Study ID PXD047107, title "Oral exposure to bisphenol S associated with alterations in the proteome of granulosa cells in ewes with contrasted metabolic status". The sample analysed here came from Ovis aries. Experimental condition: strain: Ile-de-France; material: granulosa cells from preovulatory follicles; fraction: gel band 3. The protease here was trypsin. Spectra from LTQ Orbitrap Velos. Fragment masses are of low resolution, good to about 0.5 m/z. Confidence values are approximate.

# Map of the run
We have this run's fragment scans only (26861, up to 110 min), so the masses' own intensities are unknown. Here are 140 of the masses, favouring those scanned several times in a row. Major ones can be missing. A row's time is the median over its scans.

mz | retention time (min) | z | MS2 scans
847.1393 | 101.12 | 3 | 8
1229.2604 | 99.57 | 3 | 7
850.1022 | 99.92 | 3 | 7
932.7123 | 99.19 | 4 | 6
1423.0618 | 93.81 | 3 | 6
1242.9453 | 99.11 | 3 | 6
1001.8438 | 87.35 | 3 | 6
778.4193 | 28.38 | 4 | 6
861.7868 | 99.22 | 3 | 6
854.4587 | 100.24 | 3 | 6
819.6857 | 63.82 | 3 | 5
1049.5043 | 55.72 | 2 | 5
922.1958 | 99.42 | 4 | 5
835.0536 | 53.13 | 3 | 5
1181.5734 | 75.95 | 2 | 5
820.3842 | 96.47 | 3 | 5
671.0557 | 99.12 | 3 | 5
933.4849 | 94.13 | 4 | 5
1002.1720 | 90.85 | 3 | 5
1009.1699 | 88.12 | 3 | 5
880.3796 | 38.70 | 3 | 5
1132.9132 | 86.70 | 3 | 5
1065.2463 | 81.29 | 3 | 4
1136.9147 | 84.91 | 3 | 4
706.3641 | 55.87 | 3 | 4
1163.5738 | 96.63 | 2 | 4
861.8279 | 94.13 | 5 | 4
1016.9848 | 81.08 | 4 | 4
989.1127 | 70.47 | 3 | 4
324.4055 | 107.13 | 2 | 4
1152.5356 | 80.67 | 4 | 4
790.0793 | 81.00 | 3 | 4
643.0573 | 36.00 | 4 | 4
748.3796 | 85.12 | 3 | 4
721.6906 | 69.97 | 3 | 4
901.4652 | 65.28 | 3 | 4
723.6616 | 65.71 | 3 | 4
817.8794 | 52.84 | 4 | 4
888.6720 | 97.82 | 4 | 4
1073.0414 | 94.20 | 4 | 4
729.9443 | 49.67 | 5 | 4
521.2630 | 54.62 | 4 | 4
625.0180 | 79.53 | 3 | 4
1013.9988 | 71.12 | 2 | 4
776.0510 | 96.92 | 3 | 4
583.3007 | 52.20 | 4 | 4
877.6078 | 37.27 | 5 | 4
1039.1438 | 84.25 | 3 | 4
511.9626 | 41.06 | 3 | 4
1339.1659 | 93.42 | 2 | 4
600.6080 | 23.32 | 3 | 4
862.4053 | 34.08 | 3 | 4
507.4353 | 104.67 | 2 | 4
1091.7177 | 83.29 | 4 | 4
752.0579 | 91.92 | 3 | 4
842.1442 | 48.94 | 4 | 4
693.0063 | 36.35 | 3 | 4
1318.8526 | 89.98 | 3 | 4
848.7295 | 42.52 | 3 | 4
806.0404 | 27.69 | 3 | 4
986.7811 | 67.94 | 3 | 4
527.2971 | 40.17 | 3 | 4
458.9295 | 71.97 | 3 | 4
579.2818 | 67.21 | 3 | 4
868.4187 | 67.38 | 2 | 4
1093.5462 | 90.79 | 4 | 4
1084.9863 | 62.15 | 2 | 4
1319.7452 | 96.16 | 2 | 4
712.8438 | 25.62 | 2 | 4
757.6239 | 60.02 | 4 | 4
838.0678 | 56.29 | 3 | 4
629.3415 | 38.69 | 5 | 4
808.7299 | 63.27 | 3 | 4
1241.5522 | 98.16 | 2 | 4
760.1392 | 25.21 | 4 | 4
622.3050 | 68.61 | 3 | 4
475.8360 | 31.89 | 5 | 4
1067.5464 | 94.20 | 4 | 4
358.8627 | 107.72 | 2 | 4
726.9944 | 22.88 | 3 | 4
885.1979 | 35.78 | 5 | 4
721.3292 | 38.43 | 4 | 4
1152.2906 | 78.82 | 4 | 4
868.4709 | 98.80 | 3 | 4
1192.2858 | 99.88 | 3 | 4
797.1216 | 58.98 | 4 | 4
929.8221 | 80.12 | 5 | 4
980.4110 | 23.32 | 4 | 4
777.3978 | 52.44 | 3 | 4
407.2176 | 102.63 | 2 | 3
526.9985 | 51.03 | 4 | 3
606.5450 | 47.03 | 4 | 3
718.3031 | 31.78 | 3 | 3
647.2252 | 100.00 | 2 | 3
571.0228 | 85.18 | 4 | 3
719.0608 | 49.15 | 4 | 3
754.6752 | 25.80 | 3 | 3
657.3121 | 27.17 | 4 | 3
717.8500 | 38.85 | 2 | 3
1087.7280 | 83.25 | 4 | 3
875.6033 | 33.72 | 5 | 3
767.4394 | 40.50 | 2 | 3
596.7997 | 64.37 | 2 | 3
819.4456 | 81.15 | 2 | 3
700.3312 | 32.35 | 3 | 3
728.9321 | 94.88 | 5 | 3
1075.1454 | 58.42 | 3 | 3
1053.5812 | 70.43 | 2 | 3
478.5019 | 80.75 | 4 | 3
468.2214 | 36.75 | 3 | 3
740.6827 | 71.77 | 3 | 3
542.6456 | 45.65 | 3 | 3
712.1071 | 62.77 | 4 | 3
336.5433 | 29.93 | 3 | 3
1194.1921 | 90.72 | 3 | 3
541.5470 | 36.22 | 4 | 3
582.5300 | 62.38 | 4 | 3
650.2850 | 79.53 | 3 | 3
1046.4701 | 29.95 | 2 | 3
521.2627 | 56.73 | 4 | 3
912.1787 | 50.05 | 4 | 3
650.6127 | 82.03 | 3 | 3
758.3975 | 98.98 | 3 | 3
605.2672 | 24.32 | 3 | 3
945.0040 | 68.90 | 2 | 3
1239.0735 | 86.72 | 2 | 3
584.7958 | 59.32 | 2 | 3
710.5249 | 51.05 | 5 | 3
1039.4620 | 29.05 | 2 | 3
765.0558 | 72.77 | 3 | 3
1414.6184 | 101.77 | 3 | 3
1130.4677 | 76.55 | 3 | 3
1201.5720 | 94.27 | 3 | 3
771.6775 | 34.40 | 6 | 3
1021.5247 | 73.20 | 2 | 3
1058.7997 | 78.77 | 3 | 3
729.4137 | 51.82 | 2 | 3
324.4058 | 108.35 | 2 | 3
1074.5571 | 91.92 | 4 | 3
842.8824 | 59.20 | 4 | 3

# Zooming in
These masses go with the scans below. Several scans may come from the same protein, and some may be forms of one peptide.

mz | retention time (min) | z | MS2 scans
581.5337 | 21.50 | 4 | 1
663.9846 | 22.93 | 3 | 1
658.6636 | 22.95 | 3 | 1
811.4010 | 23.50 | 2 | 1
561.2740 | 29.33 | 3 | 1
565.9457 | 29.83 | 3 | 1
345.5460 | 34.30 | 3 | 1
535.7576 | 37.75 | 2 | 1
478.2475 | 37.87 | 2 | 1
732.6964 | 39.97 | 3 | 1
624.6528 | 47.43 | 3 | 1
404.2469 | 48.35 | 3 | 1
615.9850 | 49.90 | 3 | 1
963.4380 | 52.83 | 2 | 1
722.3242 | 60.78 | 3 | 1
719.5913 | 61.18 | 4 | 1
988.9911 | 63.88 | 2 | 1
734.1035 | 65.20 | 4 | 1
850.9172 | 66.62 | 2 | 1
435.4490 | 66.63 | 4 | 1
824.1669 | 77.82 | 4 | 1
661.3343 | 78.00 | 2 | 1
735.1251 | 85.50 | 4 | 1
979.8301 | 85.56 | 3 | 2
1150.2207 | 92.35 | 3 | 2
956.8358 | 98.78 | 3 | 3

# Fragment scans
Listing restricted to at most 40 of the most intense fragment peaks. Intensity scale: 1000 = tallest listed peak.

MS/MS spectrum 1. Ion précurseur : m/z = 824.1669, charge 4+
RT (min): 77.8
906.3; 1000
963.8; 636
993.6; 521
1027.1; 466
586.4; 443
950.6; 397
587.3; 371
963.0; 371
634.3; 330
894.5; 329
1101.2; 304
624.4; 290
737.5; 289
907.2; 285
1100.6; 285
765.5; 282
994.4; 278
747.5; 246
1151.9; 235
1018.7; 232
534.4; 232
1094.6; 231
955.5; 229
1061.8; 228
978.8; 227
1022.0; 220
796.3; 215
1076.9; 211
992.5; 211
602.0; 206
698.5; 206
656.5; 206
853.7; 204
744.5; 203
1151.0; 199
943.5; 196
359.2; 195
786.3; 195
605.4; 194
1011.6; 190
Candidate: AC[+57.0215]FSWIEVTFQNPQLQVHASPEHVVITR
Assignment confidence: good, 90%
Source protein: Inter-alpha-trypsin inhibitor heavy chain H4 (JEQ12_008387, A0A835ZW72)
Labelled peaks:
m/z 906.3: y16^2
m/z 993.6: b8
m/z 1027.1: y18^2
m/z 950.6: y8
m/z 963.0: y17^2
m/z 634.3: b5-H2O
m/z 894.5: b7
m/z 624.4: a5
m/z 1100.6: y19^2
m/z 765.5: b6
m/z 994.4: b8+i
m/z 747.5: b6-H2O
m/z 1094.6: b9
m/z 853.7: y7

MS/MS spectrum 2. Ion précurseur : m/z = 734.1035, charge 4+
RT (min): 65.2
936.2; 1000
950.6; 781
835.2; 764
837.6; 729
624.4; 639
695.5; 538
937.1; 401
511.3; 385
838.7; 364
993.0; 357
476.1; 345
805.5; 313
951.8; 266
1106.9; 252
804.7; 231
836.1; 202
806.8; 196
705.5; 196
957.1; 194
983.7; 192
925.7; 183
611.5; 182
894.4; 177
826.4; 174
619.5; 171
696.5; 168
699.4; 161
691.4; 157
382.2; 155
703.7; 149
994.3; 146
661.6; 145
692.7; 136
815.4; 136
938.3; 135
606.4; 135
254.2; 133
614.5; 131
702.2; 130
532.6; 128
Candidate: RPQELVNLLSDPDQGVEVTGHYETAK with a calcium ion in place of two protons (+37.947 Da) (unlocalised)
Assignment confidence: tentative, 40%
Source protein: Inter-alpha-trypsin inhibitor heavy chain H4 (JEQ12_008387, A0A835ZW72), if the peptide is right
Labelled peaks:
m/z 936.2: y17^2
m/z 950.6: b8
m/z 835.2: y15^2
m/z 837.6: b7
m/z 624.4: b5 or y17^3
m/z 695.5: a6
m/z 511.3: b4
m/z 838.7: b7+i
m/z 476.1: b8^2
m/z 805.5: y7
m/z 951.8: b8+i
m/z 705.5: b6-H2O
m/z 983.7: y18-H2O^2
m/z 611.5: y5
m/z 894.4: y24^3
m/z 382.2: b3
m/z 606.4: b5-H2O
m/z 254.2: b2
m/z 532.6: b9^2

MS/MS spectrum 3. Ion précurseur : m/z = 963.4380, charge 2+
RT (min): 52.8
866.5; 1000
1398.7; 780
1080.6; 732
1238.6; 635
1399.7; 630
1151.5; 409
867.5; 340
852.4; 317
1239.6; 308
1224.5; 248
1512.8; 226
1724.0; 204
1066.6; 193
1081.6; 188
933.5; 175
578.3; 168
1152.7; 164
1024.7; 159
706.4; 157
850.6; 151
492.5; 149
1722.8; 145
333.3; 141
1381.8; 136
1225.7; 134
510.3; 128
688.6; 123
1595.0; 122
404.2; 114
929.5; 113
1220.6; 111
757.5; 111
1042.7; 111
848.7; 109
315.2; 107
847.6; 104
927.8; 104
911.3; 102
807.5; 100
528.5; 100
Candidate: LLSTLC[+57.0215]SADVC[+57.0215]QC[+71.0371]AEGK
Assignment confidence: good, 90%
Source protein: C4a anaphylatoxin (JEQ12_010475, A0A836CVH6)
Labelled peaks:
m/z 866.5: y7
m/z 1398.7: y12
m/z 1080.6: y9
m/z 1238.6: y11
m/z 1399.7: y12+i
m/z 1151.5: y10
m/z 867.5: y7+i
m/z 1239.6: y11+i
m/z 1081.6: y9+i
m/z 578.3: y5
m/z 1152.7: y10+i
m/z 706.4: y6
m/z 850.6: y15^2
m/z 1722.8: b15
m/z 333.3: y3
m/z 510.3: b5-H2O
m/z 688.6: b6
m/z 404.2: y4
m/z 1220.6: b11 or y11-H2O
m/z 757.5: b7-H2O
m/z 1042.7: b10-H2O
m/z 315.2: y3-H2O
m/z 528.5: b5

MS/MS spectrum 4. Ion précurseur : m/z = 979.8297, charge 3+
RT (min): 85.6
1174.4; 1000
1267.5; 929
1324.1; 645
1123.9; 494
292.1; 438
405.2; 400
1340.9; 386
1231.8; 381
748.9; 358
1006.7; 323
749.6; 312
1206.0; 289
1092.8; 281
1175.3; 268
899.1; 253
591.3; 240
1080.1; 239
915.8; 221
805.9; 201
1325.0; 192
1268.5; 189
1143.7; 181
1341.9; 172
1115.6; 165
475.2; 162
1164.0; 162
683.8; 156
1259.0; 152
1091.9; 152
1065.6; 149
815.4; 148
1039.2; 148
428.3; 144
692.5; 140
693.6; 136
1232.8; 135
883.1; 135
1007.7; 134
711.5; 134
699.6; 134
Candidate: YQLWTSFTDWIRPGFQTVVHSVNR
Assignment confidence: firm, 99%
Source protein: Complement factor I (CFI, A0AC11CI71)
Labelled peaks:
m/z 1174.4: y20^2
m/z 1267.5: y21^2
m/z 1324.1: y22^2
m/z 1123.9: y19^2
m/z 292.1: b2
m/z 405.2: b3
m/z 1340.9: y12
m/z 748.9: y13^2
m/z 1006.7: y17^2
m/z 591.3: b4
m/z 1080.1: y18^2
m/z 805.9: y14^2
m/z 1341.9: y12+i
m/z 475.2: y4
m/z 1164.0: b19^2
m/z 883.1: y22^3

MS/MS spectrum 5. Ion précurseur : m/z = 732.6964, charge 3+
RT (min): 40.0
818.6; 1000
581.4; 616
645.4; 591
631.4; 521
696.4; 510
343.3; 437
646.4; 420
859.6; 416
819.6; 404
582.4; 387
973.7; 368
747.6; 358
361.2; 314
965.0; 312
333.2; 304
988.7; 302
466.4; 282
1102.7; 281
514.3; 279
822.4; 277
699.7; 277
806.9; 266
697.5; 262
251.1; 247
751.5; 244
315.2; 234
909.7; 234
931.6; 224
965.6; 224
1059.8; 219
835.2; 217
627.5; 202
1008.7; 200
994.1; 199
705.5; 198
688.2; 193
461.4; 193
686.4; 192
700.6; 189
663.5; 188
Candidate: HLQGSLDAGEEAEEVGLKGEK
Assignment confidence: firm, 99%
Source protein: Inhibin beta A chain (INHBA, P43032)
Labelled peaks:
m/z 631.4: y6
m/z 859.6: y8
m/z 973.7: y19^2
m/z 361.2: b3-H2O
m/z 333.2: y3
m/z 988.7: y9
m/z 822.4: b8
m/z 251.1: b2
m/z 751.5: b7
m/z 315.2: y3-H2O
m/z 909.7: y18^2
m/z 1059.8: y10
m/z 1008.7: b10
m/z 688.2: y13^2
m/z 461.4: y4

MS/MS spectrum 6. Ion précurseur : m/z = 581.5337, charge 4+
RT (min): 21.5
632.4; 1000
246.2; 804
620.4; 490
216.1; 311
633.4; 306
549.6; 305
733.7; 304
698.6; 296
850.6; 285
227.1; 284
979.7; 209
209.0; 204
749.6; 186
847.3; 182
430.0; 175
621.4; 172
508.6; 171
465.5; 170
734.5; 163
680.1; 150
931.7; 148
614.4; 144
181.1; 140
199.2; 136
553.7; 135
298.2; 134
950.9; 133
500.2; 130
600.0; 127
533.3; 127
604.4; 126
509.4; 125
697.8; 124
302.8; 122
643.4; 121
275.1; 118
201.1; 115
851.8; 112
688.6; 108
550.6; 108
Candidate: SQAHHAPEASLSKETEASSEVK
Assignment confidence: firm, 99%
Source protein: Complement factor I (CFI, A0AC11CI71)
Labelled peaks:
m/z 632.4: b6
m/z 246.2: y2
m/z 620.4: y6
m/z 216.1: b2
m/z 633.4: b6+i
m/z 549.6: y5
m/z 733.7: y14^2
m/z 850.6: y8
m/z 979.7: y9
m/z 749.6: y7
m/z 430.0: b8^2
m/z 621.4: y6+i
m/z 465.5: b9^2
m/z 680.1: y19^3
m/z 931.7: b18^2
m/z 614.4: b6-H2O
m/z 199.2: b2-NH3
m/z 950.9: y18^2
m/z 600.0: b12-H2O^2
m/z 604.4: a6
m/z 851.8: y8+i
m/z 550.6: y5+i

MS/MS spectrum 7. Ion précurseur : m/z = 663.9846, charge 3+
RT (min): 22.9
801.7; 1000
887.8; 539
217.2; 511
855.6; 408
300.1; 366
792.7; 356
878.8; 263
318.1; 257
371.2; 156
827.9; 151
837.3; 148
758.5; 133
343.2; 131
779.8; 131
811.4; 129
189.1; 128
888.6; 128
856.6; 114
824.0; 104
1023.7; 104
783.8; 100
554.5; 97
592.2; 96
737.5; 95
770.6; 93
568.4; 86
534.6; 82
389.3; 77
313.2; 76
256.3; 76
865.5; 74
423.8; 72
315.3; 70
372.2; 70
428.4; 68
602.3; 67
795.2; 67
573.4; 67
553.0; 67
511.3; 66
Candidate: SETAPAETAAPAPVEKSPAK, carrying a calcium ion in place of two protons (+37.947 Da) at an undetermined site
Assignment confidence: tentative, 40%
Source protein: Uncharacterized protein (JEQ12_010650, A0A6P3T3X5), if the peptide is right
Labelled peaks:
m/z 801.7: y16^2
m/z 887.8: y18^2
m/z 217.2: b2
m/z 855.6: y8
m/z 300.1: b3-H2O
m/z 792.7: y16-H2O^2
m/z 318.1: b3
m/z 371.2: b4-H2O
m/z 837.3: y17^2
m/z 758.5: y7
m/z 189.1: a2
m/z 856.6: y8+i
m/z 1023.7: y10
m/z 592.2: y18^3
m/z 568.4: b12^2
m/z 389.3: b4
m/z 315.3: y3
m/z 428.4: y8^2
m/z 795.2: b16^2

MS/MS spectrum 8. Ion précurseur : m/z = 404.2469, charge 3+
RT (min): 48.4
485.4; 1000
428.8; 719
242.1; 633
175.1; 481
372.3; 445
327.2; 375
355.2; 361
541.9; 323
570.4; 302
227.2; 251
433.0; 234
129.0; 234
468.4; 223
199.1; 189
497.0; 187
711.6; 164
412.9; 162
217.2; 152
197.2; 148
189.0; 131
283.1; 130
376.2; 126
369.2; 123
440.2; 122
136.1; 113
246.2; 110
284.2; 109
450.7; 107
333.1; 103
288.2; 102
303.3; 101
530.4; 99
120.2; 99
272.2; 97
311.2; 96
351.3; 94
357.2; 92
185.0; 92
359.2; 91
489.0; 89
Candidate: AGLLLLSRPDR
Assignment confidence: firm, 99%
Source protein: Inter-alpha-trypsin inhibitor heavy chain H4 (JEQ12_008387, A0A835ZW72)
Labelled peaks:
m/z 485.4: y8^2
m/z 428.8: y7^2
m/z 242.1: b3
m/z 175.1: y1
m/z 372.3: y6^2
m/z 327.2: a4
m/z 355.2: b4
m/z 541.9: y9^2
m/z 570.4: y10^2
m/z 129.0: b2
m/z 468.4: b5
m/z 412.9: b8^2
m/z 272.2: y4^2 or y2-H2O

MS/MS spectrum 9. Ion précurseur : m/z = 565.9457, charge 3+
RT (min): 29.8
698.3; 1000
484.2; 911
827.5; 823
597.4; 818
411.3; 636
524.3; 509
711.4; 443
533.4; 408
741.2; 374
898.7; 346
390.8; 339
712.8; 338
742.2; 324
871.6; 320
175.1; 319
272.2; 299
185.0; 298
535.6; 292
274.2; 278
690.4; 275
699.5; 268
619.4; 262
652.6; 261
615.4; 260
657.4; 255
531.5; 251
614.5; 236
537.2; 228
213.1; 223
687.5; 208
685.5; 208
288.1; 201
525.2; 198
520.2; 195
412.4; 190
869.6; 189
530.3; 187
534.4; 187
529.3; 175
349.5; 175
Candidate: RDPDLNSAEC[+71.0371]LHVR
Assignment confidence: good, 90%
Source protein: Complement factor I (CFI, A0AC11CI71)
Labelled peaks:
m/z 698.3: y5
m/z 484.2: b4
m/z 827.5: y6
m/z 597.4: b5
m/z 411.3: y3
m/z 524.3: y4
m/z 711.4: b6
m/z 898.7: y7
m/z 390.8: b7-H2O^2
m/z 712.8: y12^2
m/z 175.1: y1
m/z 272.2: b2
m/z 185.0: b3^2
m/z 274.2: y2
m/z 699.5: y5+i
m/z 525.2: y4+i
m/z 412.4: y3+i
m/z 869.6: b8

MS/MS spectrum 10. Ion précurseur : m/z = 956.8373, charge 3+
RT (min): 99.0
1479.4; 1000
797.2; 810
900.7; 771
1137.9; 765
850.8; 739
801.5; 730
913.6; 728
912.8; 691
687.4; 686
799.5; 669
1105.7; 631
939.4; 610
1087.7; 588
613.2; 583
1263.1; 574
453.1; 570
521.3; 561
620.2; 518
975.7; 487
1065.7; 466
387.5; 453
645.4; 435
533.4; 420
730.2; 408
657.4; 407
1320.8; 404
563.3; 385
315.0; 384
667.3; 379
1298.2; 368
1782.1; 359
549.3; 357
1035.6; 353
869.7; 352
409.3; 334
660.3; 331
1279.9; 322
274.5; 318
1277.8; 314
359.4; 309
Candidate: no confident match

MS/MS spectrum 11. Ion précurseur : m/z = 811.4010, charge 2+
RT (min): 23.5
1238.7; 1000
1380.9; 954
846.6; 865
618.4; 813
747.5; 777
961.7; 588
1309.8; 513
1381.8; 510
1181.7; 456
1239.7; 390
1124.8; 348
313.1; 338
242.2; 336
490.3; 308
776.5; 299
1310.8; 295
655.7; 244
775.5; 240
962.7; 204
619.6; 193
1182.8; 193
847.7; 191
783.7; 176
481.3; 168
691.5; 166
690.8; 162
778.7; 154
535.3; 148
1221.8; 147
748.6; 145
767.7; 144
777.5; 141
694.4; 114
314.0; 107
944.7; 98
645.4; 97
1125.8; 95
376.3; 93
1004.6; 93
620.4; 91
Candidate: [+57.0215]-ALAAGGYDVEKNNSR
Assignment confidence: fair, 65%
Source protein: Uncharacterized protein (JEQ12_010650, A0A6P3T3X5), if the peptide is right
Labelled peaks:
m/z 1238.7: y11
m/z 1380.9: y13
m/z 846.6: y7
m/z 618.4: y5
m/z 747.5: y6
m/z 961.7: y8
m/z 1309.8: y12
m/z 1381.8: y13+i
m/z 1181.7: y10
m/z 1239.7: y11+i
m/z 1124.8: y9
m/z 242.2: b2
m/z 490.3: y4
m/z 776.5: b8
m/z 1310.8: y12+i
m/z 655.7: y12^2
m/z 962.7: y8+i
m/z 619.6: y5+i
m/z 1182.8: y10+i
m/z 847.7: y7+i
m/z 481.3: y8^2 or b6-NH3
m/z 690.8: y13^2
m/z 748.6: y6+i
m/z 777.5: b8+i
m/z 1125.8: y9+i
m/z 376.3: y3
m/z 1004.6: b10

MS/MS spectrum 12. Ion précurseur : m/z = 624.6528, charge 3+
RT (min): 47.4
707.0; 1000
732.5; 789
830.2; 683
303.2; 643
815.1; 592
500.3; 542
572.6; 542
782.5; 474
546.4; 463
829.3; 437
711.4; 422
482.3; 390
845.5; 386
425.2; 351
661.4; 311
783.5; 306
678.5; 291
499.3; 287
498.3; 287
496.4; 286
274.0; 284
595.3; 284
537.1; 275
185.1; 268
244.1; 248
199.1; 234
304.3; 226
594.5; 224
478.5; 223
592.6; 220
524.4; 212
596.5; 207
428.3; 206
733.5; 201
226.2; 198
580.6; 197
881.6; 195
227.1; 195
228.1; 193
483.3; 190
Candidate: QDSEGLVAVQLADQDRK
Assignment confidence: firm, 99%
Source protein: Complement factor I (CFI, A0AC11CI71)
Labelled peaks:
m/z 707.0: y13^2
m/z 732.5: y6
m/z 303.2: y2 or a3
m/z 815.1: y15^2
m/z 500.3: b5-NH3
m/z 572.6: y10^2
m/z 546.4: y4
m/z 845.5: y7
m/z 661.4: y5
m/z 678.5: y12^2
m/z 274.0: y4^2
m/z 537.1: y9^2
m/z 244.1: b2
m/z 478.5: y8-H2O^2
m/z 733.5: y6+i
m/z 226.2: b2-H2O

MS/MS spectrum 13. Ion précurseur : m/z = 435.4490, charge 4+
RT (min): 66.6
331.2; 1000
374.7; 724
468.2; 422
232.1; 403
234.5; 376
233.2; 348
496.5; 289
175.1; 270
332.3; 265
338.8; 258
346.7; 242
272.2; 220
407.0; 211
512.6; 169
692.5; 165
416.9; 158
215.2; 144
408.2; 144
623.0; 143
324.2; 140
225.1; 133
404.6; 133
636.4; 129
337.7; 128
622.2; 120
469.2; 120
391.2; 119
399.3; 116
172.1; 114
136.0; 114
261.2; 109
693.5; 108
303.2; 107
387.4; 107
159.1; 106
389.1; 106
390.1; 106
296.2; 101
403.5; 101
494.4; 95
Candidate: VANYFDWISHHVGR with a calcium ion in place of two protons (+37.947 Da); the site is not settled
Assignment confidence: good, 90%
Source protein: Complement factor I (CFI, A0AC11CI71)
Labelled peaks:
m/z 331.2: y3
m/z 374.7: b6^2
m/z 468.2: y4
m/z 232.1: y2
m/z 234.5: y4^2
m/z 496.5: y8^2
m/z 175.1: y1
m/z 346.7: y6^2
m/z 636.4: b10^2
m/z 469.2: y4+i
m/z 136.0: imm(Y)
m/z 303.2: y5^2
m/z 159.1: imm(W)
m/z 403.5: y7^2

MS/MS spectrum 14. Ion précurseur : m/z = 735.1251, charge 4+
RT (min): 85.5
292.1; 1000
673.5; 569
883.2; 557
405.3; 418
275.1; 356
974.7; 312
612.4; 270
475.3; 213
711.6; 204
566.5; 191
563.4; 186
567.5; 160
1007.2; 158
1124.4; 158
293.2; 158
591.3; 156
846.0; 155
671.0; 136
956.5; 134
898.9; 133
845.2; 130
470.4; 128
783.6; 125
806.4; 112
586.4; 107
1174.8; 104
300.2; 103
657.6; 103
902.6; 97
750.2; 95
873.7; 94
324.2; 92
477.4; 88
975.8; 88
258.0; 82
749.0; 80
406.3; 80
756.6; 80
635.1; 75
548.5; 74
The same neutral mass as scan 4, at another charge and at about the same time. The peaks in common include scan 4's b2, b3, b4, y4, y13^2 and y22^3.
Candidate: YQLWTSFTDWIRPGFQTVVHSVNR
Assignment confidence: good, 90%
Source protein: Complement factor I (CFI, A0AC11CI71)
Labelled peaks:
m/z 292.1: b2
m/z 883.2: y22^3
m/z 405.3: b3
m/z 275.1: b2-NH3
m/z 612.4: y5
m/z 475.3: y4
m/z 591.3: b4
m/z 671.0: y12^2
m/z 956.5: y16^2
m/z 898.9: y15^2
m/z 749.0: y13^2
m/z 406.3: b3+i

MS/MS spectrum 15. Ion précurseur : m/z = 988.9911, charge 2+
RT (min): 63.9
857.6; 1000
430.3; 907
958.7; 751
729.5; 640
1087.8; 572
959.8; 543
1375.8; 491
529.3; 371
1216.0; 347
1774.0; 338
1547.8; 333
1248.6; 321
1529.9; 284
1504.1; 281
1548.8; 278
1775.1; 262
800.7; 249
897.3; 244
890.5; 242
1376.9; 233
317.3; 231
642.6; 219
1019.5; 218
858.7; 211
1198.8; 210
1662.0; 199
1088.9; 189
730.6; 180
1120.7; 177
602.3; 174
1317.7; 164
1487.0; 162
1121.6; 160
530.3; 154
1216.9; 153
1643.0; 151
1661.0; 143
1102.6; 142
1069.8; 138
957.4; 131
Candidate: IAC[+57.0215]EQC[+57.0215]QETGASLVLLGK
Assignment confidence: firm, 99%
Source protein: Inhibin beta A chain (INHBA, P43032)
Labelled peaks:
m/z 857.6: y9
m/z 430.3: y4
m/z 958.7: y10
m/z 729.5: y7
m/z 1087.8: y11
m/z 959.8: y10+i
m/z 1375.8: y13
m/z 1216.0: y12
m/z 1774.0: b16
m/z 1547.8: b14
m/z 1248.6: b11
m/z 1548.8: b14+i
m/z 1775.1: b16+i
m/z 800.7: y8
m/z 897.3: y16^2
m/z 890.5: b7
m/z 1376.9: y13+i
m/z 317.3: y3 or a3
m/z 642.6: y6
m/z 1019.5: b8
m/z 858.7: y9+i
m/z 1198.8: y12-NH3
m/z 1088.9: y11+i
m/z 730.6: y7+i
m/z 1120.7: b9
m/z 602.3: b5
m/z 1317.7: b12-H2O
m/z 1121.6: b9+i
m/z 1216.9: y12+i
m/z 1643.0: b15-H2O
m/z 1661.0: b15
m/z 1102.6: b9-H2O

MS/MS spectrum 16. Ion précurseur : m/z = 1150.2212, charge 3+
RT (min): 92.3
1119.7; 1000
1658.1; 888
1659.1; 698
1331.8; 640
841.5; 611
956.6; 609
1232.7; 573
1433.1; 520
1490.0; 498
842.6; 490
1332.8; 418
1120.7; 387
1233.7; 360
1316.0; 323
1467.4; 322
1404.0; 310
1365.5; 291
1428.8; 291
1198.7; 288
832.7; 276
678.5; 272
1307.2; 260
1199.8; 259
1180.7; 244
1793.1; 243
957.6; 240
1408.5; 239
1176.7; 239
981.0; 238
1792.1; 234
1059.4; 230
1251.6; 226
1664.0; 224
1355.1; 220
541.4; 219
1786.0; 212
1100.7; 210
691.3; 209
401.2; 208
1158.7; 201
Candidate: EC[+57.0215]VGFGAVQEVPVGLVQPASAVLYDYYNPER, carrying a sodium ion in place of a proton (+21.982 Da) at an undetermined site
Assignment confidence: tentative, 40%
Source protein: C4a anaphylatoxin (JEQ12_010475, A0A836CVH6), if the peptide is right
Labelled peaks:
m/z 1119.7: y8
m/z 1658.1: y14
m/z 1659.1: y14+i
m/z 1331.8: y10
m/z 841.5: y6
m/z 956.6: y7
m/z 1232.7: y9
m/z 1490.0: y12
m/z 1332.8: y10+i
m/z 1120.7: y8+i
m/z 1233.7: y9+i
m/z 1428.8: y26^2
m/z 1198.7: b11
m/z 832.7: b16^2
m/z 678.5: y5
m/z 1199.8: b11+i
m/z 1180.7: b11-H2O
m/z 1793.1: b17+i
m/z 957.6: y7+i
m/z 1792.1: b17
m/z 1059.4: b21^2
m/z 1251.6: y22^2
m/z 1664.0: b16
m/z 1786.0: y15
m/z 401.2: y3

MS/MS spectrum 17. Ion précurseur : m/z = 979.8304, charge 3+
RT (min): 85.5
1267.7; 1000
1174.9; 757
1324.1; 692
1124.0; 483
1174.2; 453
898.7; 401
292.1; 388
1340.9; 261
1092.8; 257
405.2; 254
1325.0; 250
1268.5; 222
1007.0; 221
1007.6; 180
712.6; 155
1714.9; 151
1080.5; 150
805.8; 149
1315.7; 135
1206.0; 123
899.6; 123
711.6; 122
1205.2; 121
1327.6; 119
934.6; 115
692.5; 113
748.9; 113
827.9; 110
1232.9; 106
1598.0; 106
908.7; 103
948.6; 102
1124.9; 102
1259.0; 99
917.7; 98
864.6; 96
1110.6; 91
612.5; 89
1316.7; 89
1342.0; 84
The same neutral mass as scan 14, at another charge and at about the same time. The peaks in common include scan 14's b2, b3, y5, y13^2 and y15^2.
Candidate: YQLWTSFTDWIRPGFQTVVHSVNR
Assignment confidence: firm, 99%
Source protein: Complement factor I (CFI, A0AC11CI71)
Labelled peaks:
m/z 1324.1: y22^2
m/z 1124.0: y19^2
m/z 1174.2: y20^2
m/z 898.7: y15^2
m/z 292.1: b2
m/z 1340.9: y12
m/z 405.2: b3
m/z 1007.0: y17^2
m/z 1080.5: y18^2
m/z 805.8: y14^2
m/z 711.6: y6
m/z 692.5: b5
m/z 748.9: y13^2
m/z 1598.0: b12
m/z 612.5: y5
m/z 1342.0: y12+i

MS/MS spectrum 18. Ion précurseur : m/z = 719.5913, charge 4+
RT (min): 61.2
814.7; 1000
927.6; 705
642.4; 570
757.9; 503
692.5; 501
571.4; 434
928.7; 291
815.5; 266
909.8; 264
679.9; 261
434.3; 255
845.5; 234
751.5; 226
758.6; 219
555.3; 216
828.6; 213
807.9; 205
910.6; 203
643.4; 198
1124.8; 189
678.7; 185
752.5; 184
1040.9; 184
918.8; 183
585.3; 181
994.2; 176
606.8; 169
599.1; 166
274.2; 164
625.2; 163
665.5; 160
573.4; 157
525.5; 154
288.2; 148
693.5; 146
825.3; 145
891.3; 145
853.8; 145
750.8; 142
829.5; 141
Candidate: ESDKIHC[+57.0215]GGTYIGGC[+71.0371]WILTAAHC[+57.0215]VR
Assignment confidence: speculative, 35%
Source protein: Complement factor I (CFI, A0AC11CI71), if the peptide is right
Labelled peaks:
m/z 814.7: y14^2
m/z 927.6: y8
m/z 642.4: y5
m/z 757.9: y13^2
m/z 692.5: b6-H2O
m/z 571.4: y4
m/z 928.7: y8+i
m/z 434.3: y3
m/z 555.3: b5-H2O
m/z 643.4: y5+i
m/z 918.8: b16^2
m/z 274.2: y2
m/z 573.4: b5
m/z 825.3: b15^2

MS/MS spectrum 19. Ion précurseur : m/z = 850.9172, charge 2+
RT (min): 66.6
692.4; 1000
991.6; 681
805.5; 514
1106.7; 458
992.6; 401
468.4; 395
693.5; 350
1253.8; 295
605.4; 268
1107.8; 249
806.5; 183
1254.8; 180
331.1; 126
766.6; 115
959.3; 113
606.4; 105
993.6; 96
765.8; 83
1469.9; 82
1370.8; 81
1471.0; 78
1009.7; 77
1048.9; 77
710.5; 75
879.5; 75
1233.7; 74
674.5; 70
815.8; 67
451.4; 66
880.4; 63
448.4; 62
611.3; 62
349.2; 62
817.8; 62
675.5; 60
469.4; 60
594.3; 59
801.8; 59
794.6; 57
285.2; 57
Candidate: VANYFDWISHHVGR
Assignment confidence: firm, 99%
Source protein: Complement factor I (CFI, A0AC11CI71)
Labelled peaks:
m/z 692.4: y6
m/z 991.6: y8
m/z 805.5: y7
m/z 1106.7: y9
m/z 992.6: y8+i
m/z 468.4: y4
m/z 693.5: y6+i
m/z 1253.8: y10
m/z 605.4: y5
m/z 1107.8: y9+i
m/z 806.5: y7+i
m/z 1254.8: y10+i
m/z 331.1: y3
m/z 606.4: y5+i
m/z 765.8: y12^2
m/z 1469.9: b12
m/z 1370.8: b11
m/z 1471.0: b12+i
m/z 1009.7: b8
m/z 710.5: b6
m/z 879.5: b7-NH3
m/z 1233.7: b10
m/z 674.5: y6-H2O
m/z 451.4: y4-NH3
m/z 448.4: b4
m/z 469.4: y4+i
m/z 801.8: y13^2
m/z 285.2: b3

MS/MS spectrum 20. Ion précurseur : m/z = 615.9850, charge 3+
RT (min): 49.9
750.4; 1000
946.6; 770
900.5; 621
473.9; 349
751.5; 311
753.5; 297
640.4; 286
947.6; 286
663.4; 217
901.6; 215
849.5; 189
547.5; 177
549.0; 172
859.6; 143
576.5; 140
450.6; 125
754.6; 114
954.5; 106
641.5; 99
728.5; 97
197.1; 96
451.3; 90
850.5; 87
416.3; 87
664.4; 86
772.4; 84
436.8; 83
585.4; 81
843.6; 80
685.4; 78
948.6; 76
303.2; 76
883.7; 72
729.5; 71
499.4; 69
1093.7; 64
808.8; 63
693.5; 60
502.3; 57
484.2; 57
Candidate: KSTWHIFPVSSC[+57.0215]IQR
Assignment confidence: firm, 99%
Source protein: Inhibin beta A chain (INHBA, P43032)
Labelled peaks:
m/z 750.4: y6
m/z 946.6: y8
m/z 900.5: b7
m/z 473.9: y8^2
m/z 751.5: y6+i
m/z 753.5: b6
m/z 640.4: b5
m/z 947.6: y8+i
m/z 663.4: y5
m/z 901.6: b7+i
m/z 849.5: y7
m/z 547.5: y9^2
m/z 549.0: b9^2
m/z 859.6: y14^2
m/z 576.5: y4
m/z 450.6: b7^2
m/z 754.6: b6+i
m/z 641.5: b5+i
m/z 850.5: y7+i
m/z 416.3: y3
m/z 664.4: y5+i
m/z 772.4: b13^2
m/z 303.2: y2
m/z 499.4: b8^2
m/z 1093.7: y9

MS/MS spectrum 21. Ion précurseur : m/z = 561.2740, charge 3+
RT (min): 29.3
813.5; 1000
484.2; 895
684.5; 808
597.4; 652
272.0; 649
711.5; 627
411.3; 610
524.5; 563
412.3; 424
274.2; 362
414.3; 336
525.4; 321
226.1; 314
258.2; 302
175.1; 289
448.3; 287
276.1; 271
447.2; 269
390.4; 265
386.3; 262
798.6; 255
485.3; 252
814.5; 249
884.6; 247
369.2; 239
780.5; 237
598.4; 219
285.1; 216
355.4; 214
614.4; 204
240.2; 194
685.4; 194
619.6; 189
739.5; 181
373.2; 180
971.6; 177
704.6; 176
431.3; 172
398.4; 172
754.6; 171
Against scan 9, this peptide measures about 14.02 Da lighter. Recurring here: scan 9's b4, b5, b6, y1, y2, y3 and y4. Moved by the same mass: scan 9's y5 to 684.5, y6 to 813.5, y7 to 884.6.
Candidate: RDPDLNSAEC[+57.0215]LHVR
Assignment confidence: firm, 99%
Source protein: Complement factor I (CFI, A0AC11CI71)
Labelled peaks:
m/z 813.5: y6
m/z 484.2: b4
m/z 684.5: y5
m/z 597.4: b5
m/z 711.5: b6
m/z 411.3: y3
m/z 524.5: y4
m/z 274.2: y2
m/z 175.1: y1
m/z 798.6: b7
m/z 485.3: b4+i
m/z 814.5: y6+i
m/z 884.6: y7
m/z 369.2: b3
m/z 780.5: b7-H2O
m/z 598.4: b5+i
m/z 685.4: y5+i
m/z 971.6: y8
m/z 754.6: b13^2 or y13-H2O^2

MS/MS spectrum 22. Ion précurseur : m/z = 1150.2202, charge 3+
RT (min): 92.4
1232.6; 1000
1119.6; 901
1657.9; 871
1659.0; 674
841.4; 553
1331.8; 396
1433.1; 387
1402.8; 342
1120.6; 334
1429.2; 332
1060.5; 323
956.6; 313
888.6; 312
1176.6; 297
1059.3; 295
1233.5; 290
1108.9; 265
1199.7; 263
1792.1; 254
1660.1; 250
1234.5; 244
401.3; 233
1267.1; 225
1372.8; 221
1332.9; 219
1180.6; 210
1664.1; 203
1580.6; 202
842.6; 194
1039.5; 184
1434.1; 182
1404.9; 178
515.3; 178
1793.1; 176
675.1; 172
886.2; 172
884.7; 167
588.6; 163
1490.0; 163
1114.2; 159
Candidate: unidentified

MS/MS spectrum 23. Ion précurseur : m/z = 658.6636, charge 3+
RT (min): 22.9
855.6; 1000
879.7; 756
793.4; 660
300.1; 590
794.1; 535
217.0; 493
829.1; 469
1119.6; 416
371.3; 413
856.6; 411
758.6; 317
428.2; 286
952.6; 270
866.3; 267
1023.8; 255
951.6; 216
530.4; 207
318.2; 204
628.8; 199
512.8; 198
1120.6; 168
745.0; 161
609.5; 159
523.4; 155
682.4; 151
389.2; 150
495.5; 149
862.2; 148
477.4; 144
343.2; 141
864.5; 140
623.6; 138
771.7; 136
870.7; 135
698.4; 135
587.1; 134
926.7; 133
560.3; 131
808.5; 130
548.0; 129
Candidate: SETAPAETAAPAPVEKSPAK with a sodium ion in place of a proton (+21.982 Da) (unlocalised)
Assignment confidence: good, 90%
Source protein: Uncharacterized protein (JEQ12_010650, A0A6P3T3X5)
Labelled peaks:
m/z 855.6: y8
m/z 879.7: y18^2
m/z 793.4: y16^2
m/z 300.1: b3-H2O
m/z 217.0: b2
m/z 829.1: y17^2
m/z 1119.6: b12
m/z 371.3: b4-H2O
m/z 856.6: y8+i
m/z 758.6: y7
m/z 1023.8: y10
m/z 951.6: b10
m/z 530.4: y5
m/z 318.2: b3
m/z 512.8: y10^2
m/z 1120.6: b12+i
m/z 745.0: y15^2
m/z 389.2: b4
m/z 587.1: y18^3
m/z 926.7: y9
m/z 560.3: b12^2
m/z 548.0: y11^2

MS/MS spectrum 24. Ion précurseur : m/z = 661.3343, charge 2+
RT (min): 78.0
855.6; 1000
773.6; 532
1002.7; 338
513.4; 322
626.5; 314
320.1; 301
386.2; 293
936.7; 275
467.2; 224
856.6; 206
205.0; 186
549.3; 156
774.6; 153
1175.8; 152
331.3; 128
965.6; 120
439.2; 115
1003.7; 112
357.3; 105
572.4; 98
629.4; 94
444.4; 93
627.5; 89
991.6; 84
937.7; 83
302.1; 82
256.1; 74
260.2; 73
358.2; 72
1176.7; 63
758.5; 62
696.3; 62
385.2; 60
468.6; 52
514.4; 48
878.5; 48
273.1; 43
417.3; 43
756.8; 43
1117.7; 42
Candidate: M[+15.9949]GDFPWQIAIK
Assignment confidence: firm, 99%
Source protein: Complement factor I (CFI, A0AC11CI71)
Labelled peaks:
m/z 855.6: y7
m/z 1002.7: y8
m/z 320.1: b3
m/z 467.2: b4
m/z 856.6: y7+i
m/z 205.0: b2
m/z 331.3: y3
m/z 439.2: a4
m/z 1003.7: y8+i
m/z 572.4: y5
m/z 444.4: y4
m/z 991.6: b8
m/z 302.1: b3-H2O
m/z 260.2: y2
m/z 758.5: y6
m/z 878.5: b7
m/z 1117.7: y9

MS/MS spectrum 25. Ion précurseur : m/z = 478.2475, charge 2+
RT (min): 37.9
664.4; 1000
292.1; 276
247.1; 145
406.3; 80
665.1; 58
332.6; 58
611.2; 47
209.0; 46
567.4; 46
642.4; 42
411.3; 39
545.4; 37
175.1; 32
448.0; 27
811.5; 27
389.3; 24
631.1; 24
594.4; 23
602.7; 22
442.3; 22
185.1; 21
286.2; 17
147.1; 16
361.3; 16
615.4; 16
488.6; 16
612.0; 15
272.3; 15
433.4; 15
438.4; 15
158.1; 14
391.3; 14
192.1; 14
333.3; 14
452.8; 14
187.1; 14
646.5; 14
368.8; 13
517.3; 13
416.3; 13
Candidate: SGFPGVYTK
Assignment confidence: firm, 99%
Source protein: Complement factor I (CFI, A0AC11CI71)
Labelled peaks:
m/z 664.4: y6
m/z 292.1: b3
m/z 247.1: y4-H2O^2 or y4-NH3^2
m/z 406.3: y7^2
m/z 567.4: y5
m/z 411.3: y3
m/z 545.4: b6
m/z 811.5: y7
m/z 389.3: b4

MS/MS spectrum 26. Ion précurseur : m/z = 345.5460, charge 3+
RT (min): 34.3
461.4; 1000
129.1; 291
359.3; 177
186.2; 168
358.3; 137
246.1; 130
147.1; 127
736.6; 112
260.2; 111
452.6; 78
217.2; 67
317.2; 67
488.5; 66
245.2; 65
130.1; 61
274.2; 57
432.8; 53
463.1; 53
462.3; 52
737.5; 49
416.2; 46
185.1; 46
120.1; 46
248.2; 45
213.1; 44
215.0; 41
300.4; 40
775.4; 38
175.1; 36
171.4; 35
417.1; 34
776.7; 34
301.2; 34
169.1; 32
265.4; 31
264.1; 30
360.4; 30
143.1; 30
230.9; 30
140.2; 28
Candidate: IGKFTEVLK
Assignment confidence: firm, 99%
Source protein: Large ribosomal subunit protein uL13 (JEQ12_005552, A0A6P3TW05)
Labelled peaks:
m/z 461.4: y8^2
m/z 129.1: y1-H2O
m/z 359.3: y3
m/z 147.1: y1
m/z 736.6: y6
m/z 260.2: y2
m/z 488.5: y4
m/z 274.2: b5^2
m/z 432.8: y7^2
m/z 737.5: y6+i
m/z 120.1: imm(F)
m/z 775.4: b7
m/z 360.4: y3+i
m/z 143.1: a2

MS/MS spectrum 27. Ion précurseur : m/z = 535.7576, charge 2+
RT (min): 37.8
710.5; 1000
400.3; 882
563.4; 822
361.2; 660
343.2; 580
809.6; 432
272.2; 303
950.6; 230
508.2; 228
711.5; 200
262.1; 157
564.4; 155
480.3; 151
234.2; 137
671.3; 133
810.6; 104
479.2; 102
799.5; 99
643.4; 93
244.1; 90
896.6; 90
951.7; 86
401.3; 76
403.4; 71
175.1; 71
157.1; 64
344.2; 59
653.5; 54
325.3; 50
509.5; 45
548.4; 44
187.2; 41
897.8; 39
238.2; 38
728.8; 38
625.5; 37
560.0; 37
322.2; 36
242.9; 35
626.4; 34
Candidate: C[+71.0371]SVFYGAPR
Assignment confidence: fair, 75%
Source protein: C4a anaphylatoxin (JEQ12_010475, A0A836CVH6), if the peptide is right
Labelled peaks:
m/z 710.5: y6
m/z 400.3: y4
m/z 563.4: y5
m/z 361.2: b3
m/z 343.2: y3
m/z 809.6: y7
m/z 272.2: y2
m/z 508.2: b4
m/z 711.5: y6+i
m/z 262.1: b2
m/z 564.4: y5+i
m/z 480.3: a4
m/z 234.2: a2
m/z 671.3: b5
m/z 810.6: y7+i
m/z 799.5: b7
m/z 643.4: a5
m/z 244.1: b2-H2O
m/z 896.6: y8 or b8
m/z 401.3: y4+i
m/z 175.1: y1
m/z 157.1: y1-H2O
m/z 653.5: b5-H2O
m/z 325.3: y3-H2O

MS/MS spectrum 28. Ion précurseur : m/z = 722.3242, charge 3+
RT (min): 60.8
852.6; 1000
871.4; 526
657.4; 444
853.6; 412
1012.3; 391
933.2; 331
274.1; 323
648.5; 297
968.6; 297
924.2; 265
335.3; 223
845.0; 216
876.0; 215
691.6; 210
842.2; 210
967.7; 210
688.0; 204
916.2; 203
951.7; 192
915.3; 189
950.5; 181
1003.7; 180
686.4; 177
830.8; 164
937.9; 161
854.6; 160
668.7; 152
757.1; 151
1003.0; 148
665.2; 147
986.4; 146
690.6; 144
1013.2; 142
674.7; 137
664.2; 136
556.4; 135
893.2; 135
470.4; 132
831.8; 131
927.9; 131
Candidate: AASADSTTEGTPADGFTVLSTK + a calcium ion in place of two protons (+37.947 Da) (site open)
Assignment confidence: tentative, 40%
Source protein: MacroH2A.1 histone (MACROH2A1, A0AC11BAI4), if the peptide is right
Labelled peaks:
m/z 852.6: y8
m/z 657.4: b14^2
m/z 853.6: y8+i
m/z 1012.3: y20^2
m/z 933.2: y18^2
m/z 274.1: y5^2
m/z 648.5: y6
m/z 968.6: y19^2
m/z 335.3: y3
m/z 967.7: y9
m/z 916.2: b19^2
m/z 950.5: b20-H2O^2 or y9-NH3

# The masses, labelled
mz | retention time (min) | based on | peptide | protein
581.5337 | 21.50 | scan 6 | SQAHHAPEASLSKETEASSEVK | CFI
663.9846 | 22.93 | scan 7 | SETAPAETAAPAPVEKSPAK and a calcium ion in place of two protons (+37.947 Da), position not fixed by the fragments (only a guess) | Uncharacterized protein (A0A6P3T3X5), if the peptide is right
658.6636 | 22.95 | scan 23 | SETAPAETAAPAPVEKSPAK with a sodium ion in place of a proton (+21.982 Da) (unlocalised) | Uncharacterized protein (A0A6P3T3X5)
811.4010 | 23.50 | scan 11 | [+57.0215]-ALAAGGYDVEKNNSR (uncertain) | Uncharacterized protein (A0A6P3T3X5), if the peptide is right
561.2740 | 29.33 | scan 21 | RDPDLNSAEC[+57.0215]LHVR | CFI
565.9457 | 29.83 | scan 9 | RDPDLNSAEC[+71.0371]LHVR | CFI
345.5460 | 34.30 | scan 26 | IGKFTEVLK | Large ribosomal subunit protein uL13 (A0A6P3TW05)
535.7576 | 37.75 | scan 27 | C[+71.0371]SVFYGAPR (uncertain) | C4a anaphylatoxin (A0A836CVH6), if the peptide is right
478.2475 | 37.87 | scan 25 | SGFPGVYTK | CFI
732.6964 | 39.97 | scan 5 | HLQGSLDAGEEAEEVGLKGEK | INHBA
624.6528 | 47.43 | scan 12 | QDSEGLVAVQLADQDRK | CFI
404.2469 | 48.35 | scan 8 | AGLLLLSRPDR | Inter-alpha-trypsin inhibitor heavy chain H4 (A0A835ZW72)
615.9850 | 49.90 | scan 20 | KSTWHIFPVSSC[+57.0215]IQR | INHBA
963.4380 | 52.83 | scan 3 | LLSTLC[+57.0215]SADVC[+57.0215]QC[+71.0371]AEGK | C4a anaphylatoxin (A0A836CVH6)
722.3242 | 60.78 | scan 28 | AASADSTTEGTPADGFTVLSTK with a calcium ion in place of two protons (+37.947 Da); the site is not settled (only a guess) | MACROH2A1, if the peptide is right
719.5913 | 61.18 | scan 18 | ESDKIHC[+57.0215]GGTYIGGC[+71.0371]WILTAAHC[+57.0215]VR (only a guess) | CFI, if the peptide is right
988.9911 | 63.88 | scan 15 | IAC[+57.0215]EQC[+57.0215]QETGASLVLLGK | INHBA
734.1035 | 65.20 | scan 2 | RPQELVNLLSDPDQGVEVTGHYETAK with a calcium ion in place of two protons (+37.947 Da); the site is not settled (only a guess) | Inter-alpha-trypsin inhibitor heavy chain H4 (A0A835ZW72), if the peptide is right
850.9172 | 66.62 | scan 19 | VANYFDWISHHVGR | CFI
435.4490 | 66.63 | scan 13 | VANYFDWISHHVGR + a calcium ion in place of two protons (+37.947 Da) (site open) | CFI
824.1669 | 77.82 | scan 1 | AC[+57.0215]FSWIEVTFQNPQLQVHASPEHVVITR | Inter-alpha-trypsin inhibitor heavy chain H4 (A0A835ZW72)
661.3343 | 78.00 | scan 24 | M[+15.9949]GDFPWQIAIK | CFI
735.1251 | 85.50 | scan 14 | YQLWTSFTDWIRPGFQTVVHSVNR | CFI
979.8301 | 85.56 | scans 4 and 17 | YQLWTSFTDWIRPGFQTVVHSVNR | CFI
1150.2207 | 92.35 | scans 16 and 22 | EC[+57.0215]VGFGAVQEVPVGLVQPASAVLYDYYNPER, carrying a sodium ion in place of a proton (+21.982 Da) at an undetermined site (only a guess) | C4a anaphylatoxin (A0A836CVH6), if the peptide is right
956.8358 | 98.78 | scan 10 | unlabelled | -

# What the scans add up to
- Scans 1 and 8: 2 peptides of Inter-alpha-trypsin inhibitor heavy chain H4 (JEQ12_008387, A0A835ZW72). These scans cover residues 752-779 and 806-816 of its 904 residues. Scan 2 may belong here too.
- Scans 4, 6, 9, 12, 13, 14, 17, 19, 21, 24 and 25: 7 peptides of Complement factor I (CFI, A0AC11CI71). These scans cover residues 69-90, 195-211, 243-256, 419-429, 461-484 and 623-645 of its 653 residues. Scan 18 may belong here too.
- Scans 5, 15 and 20: 3 peptides of Inhibin beta A chain (INHBA, P43032). These scans cover residues 181-201, 215-229 and 242-259 of its 425 residues.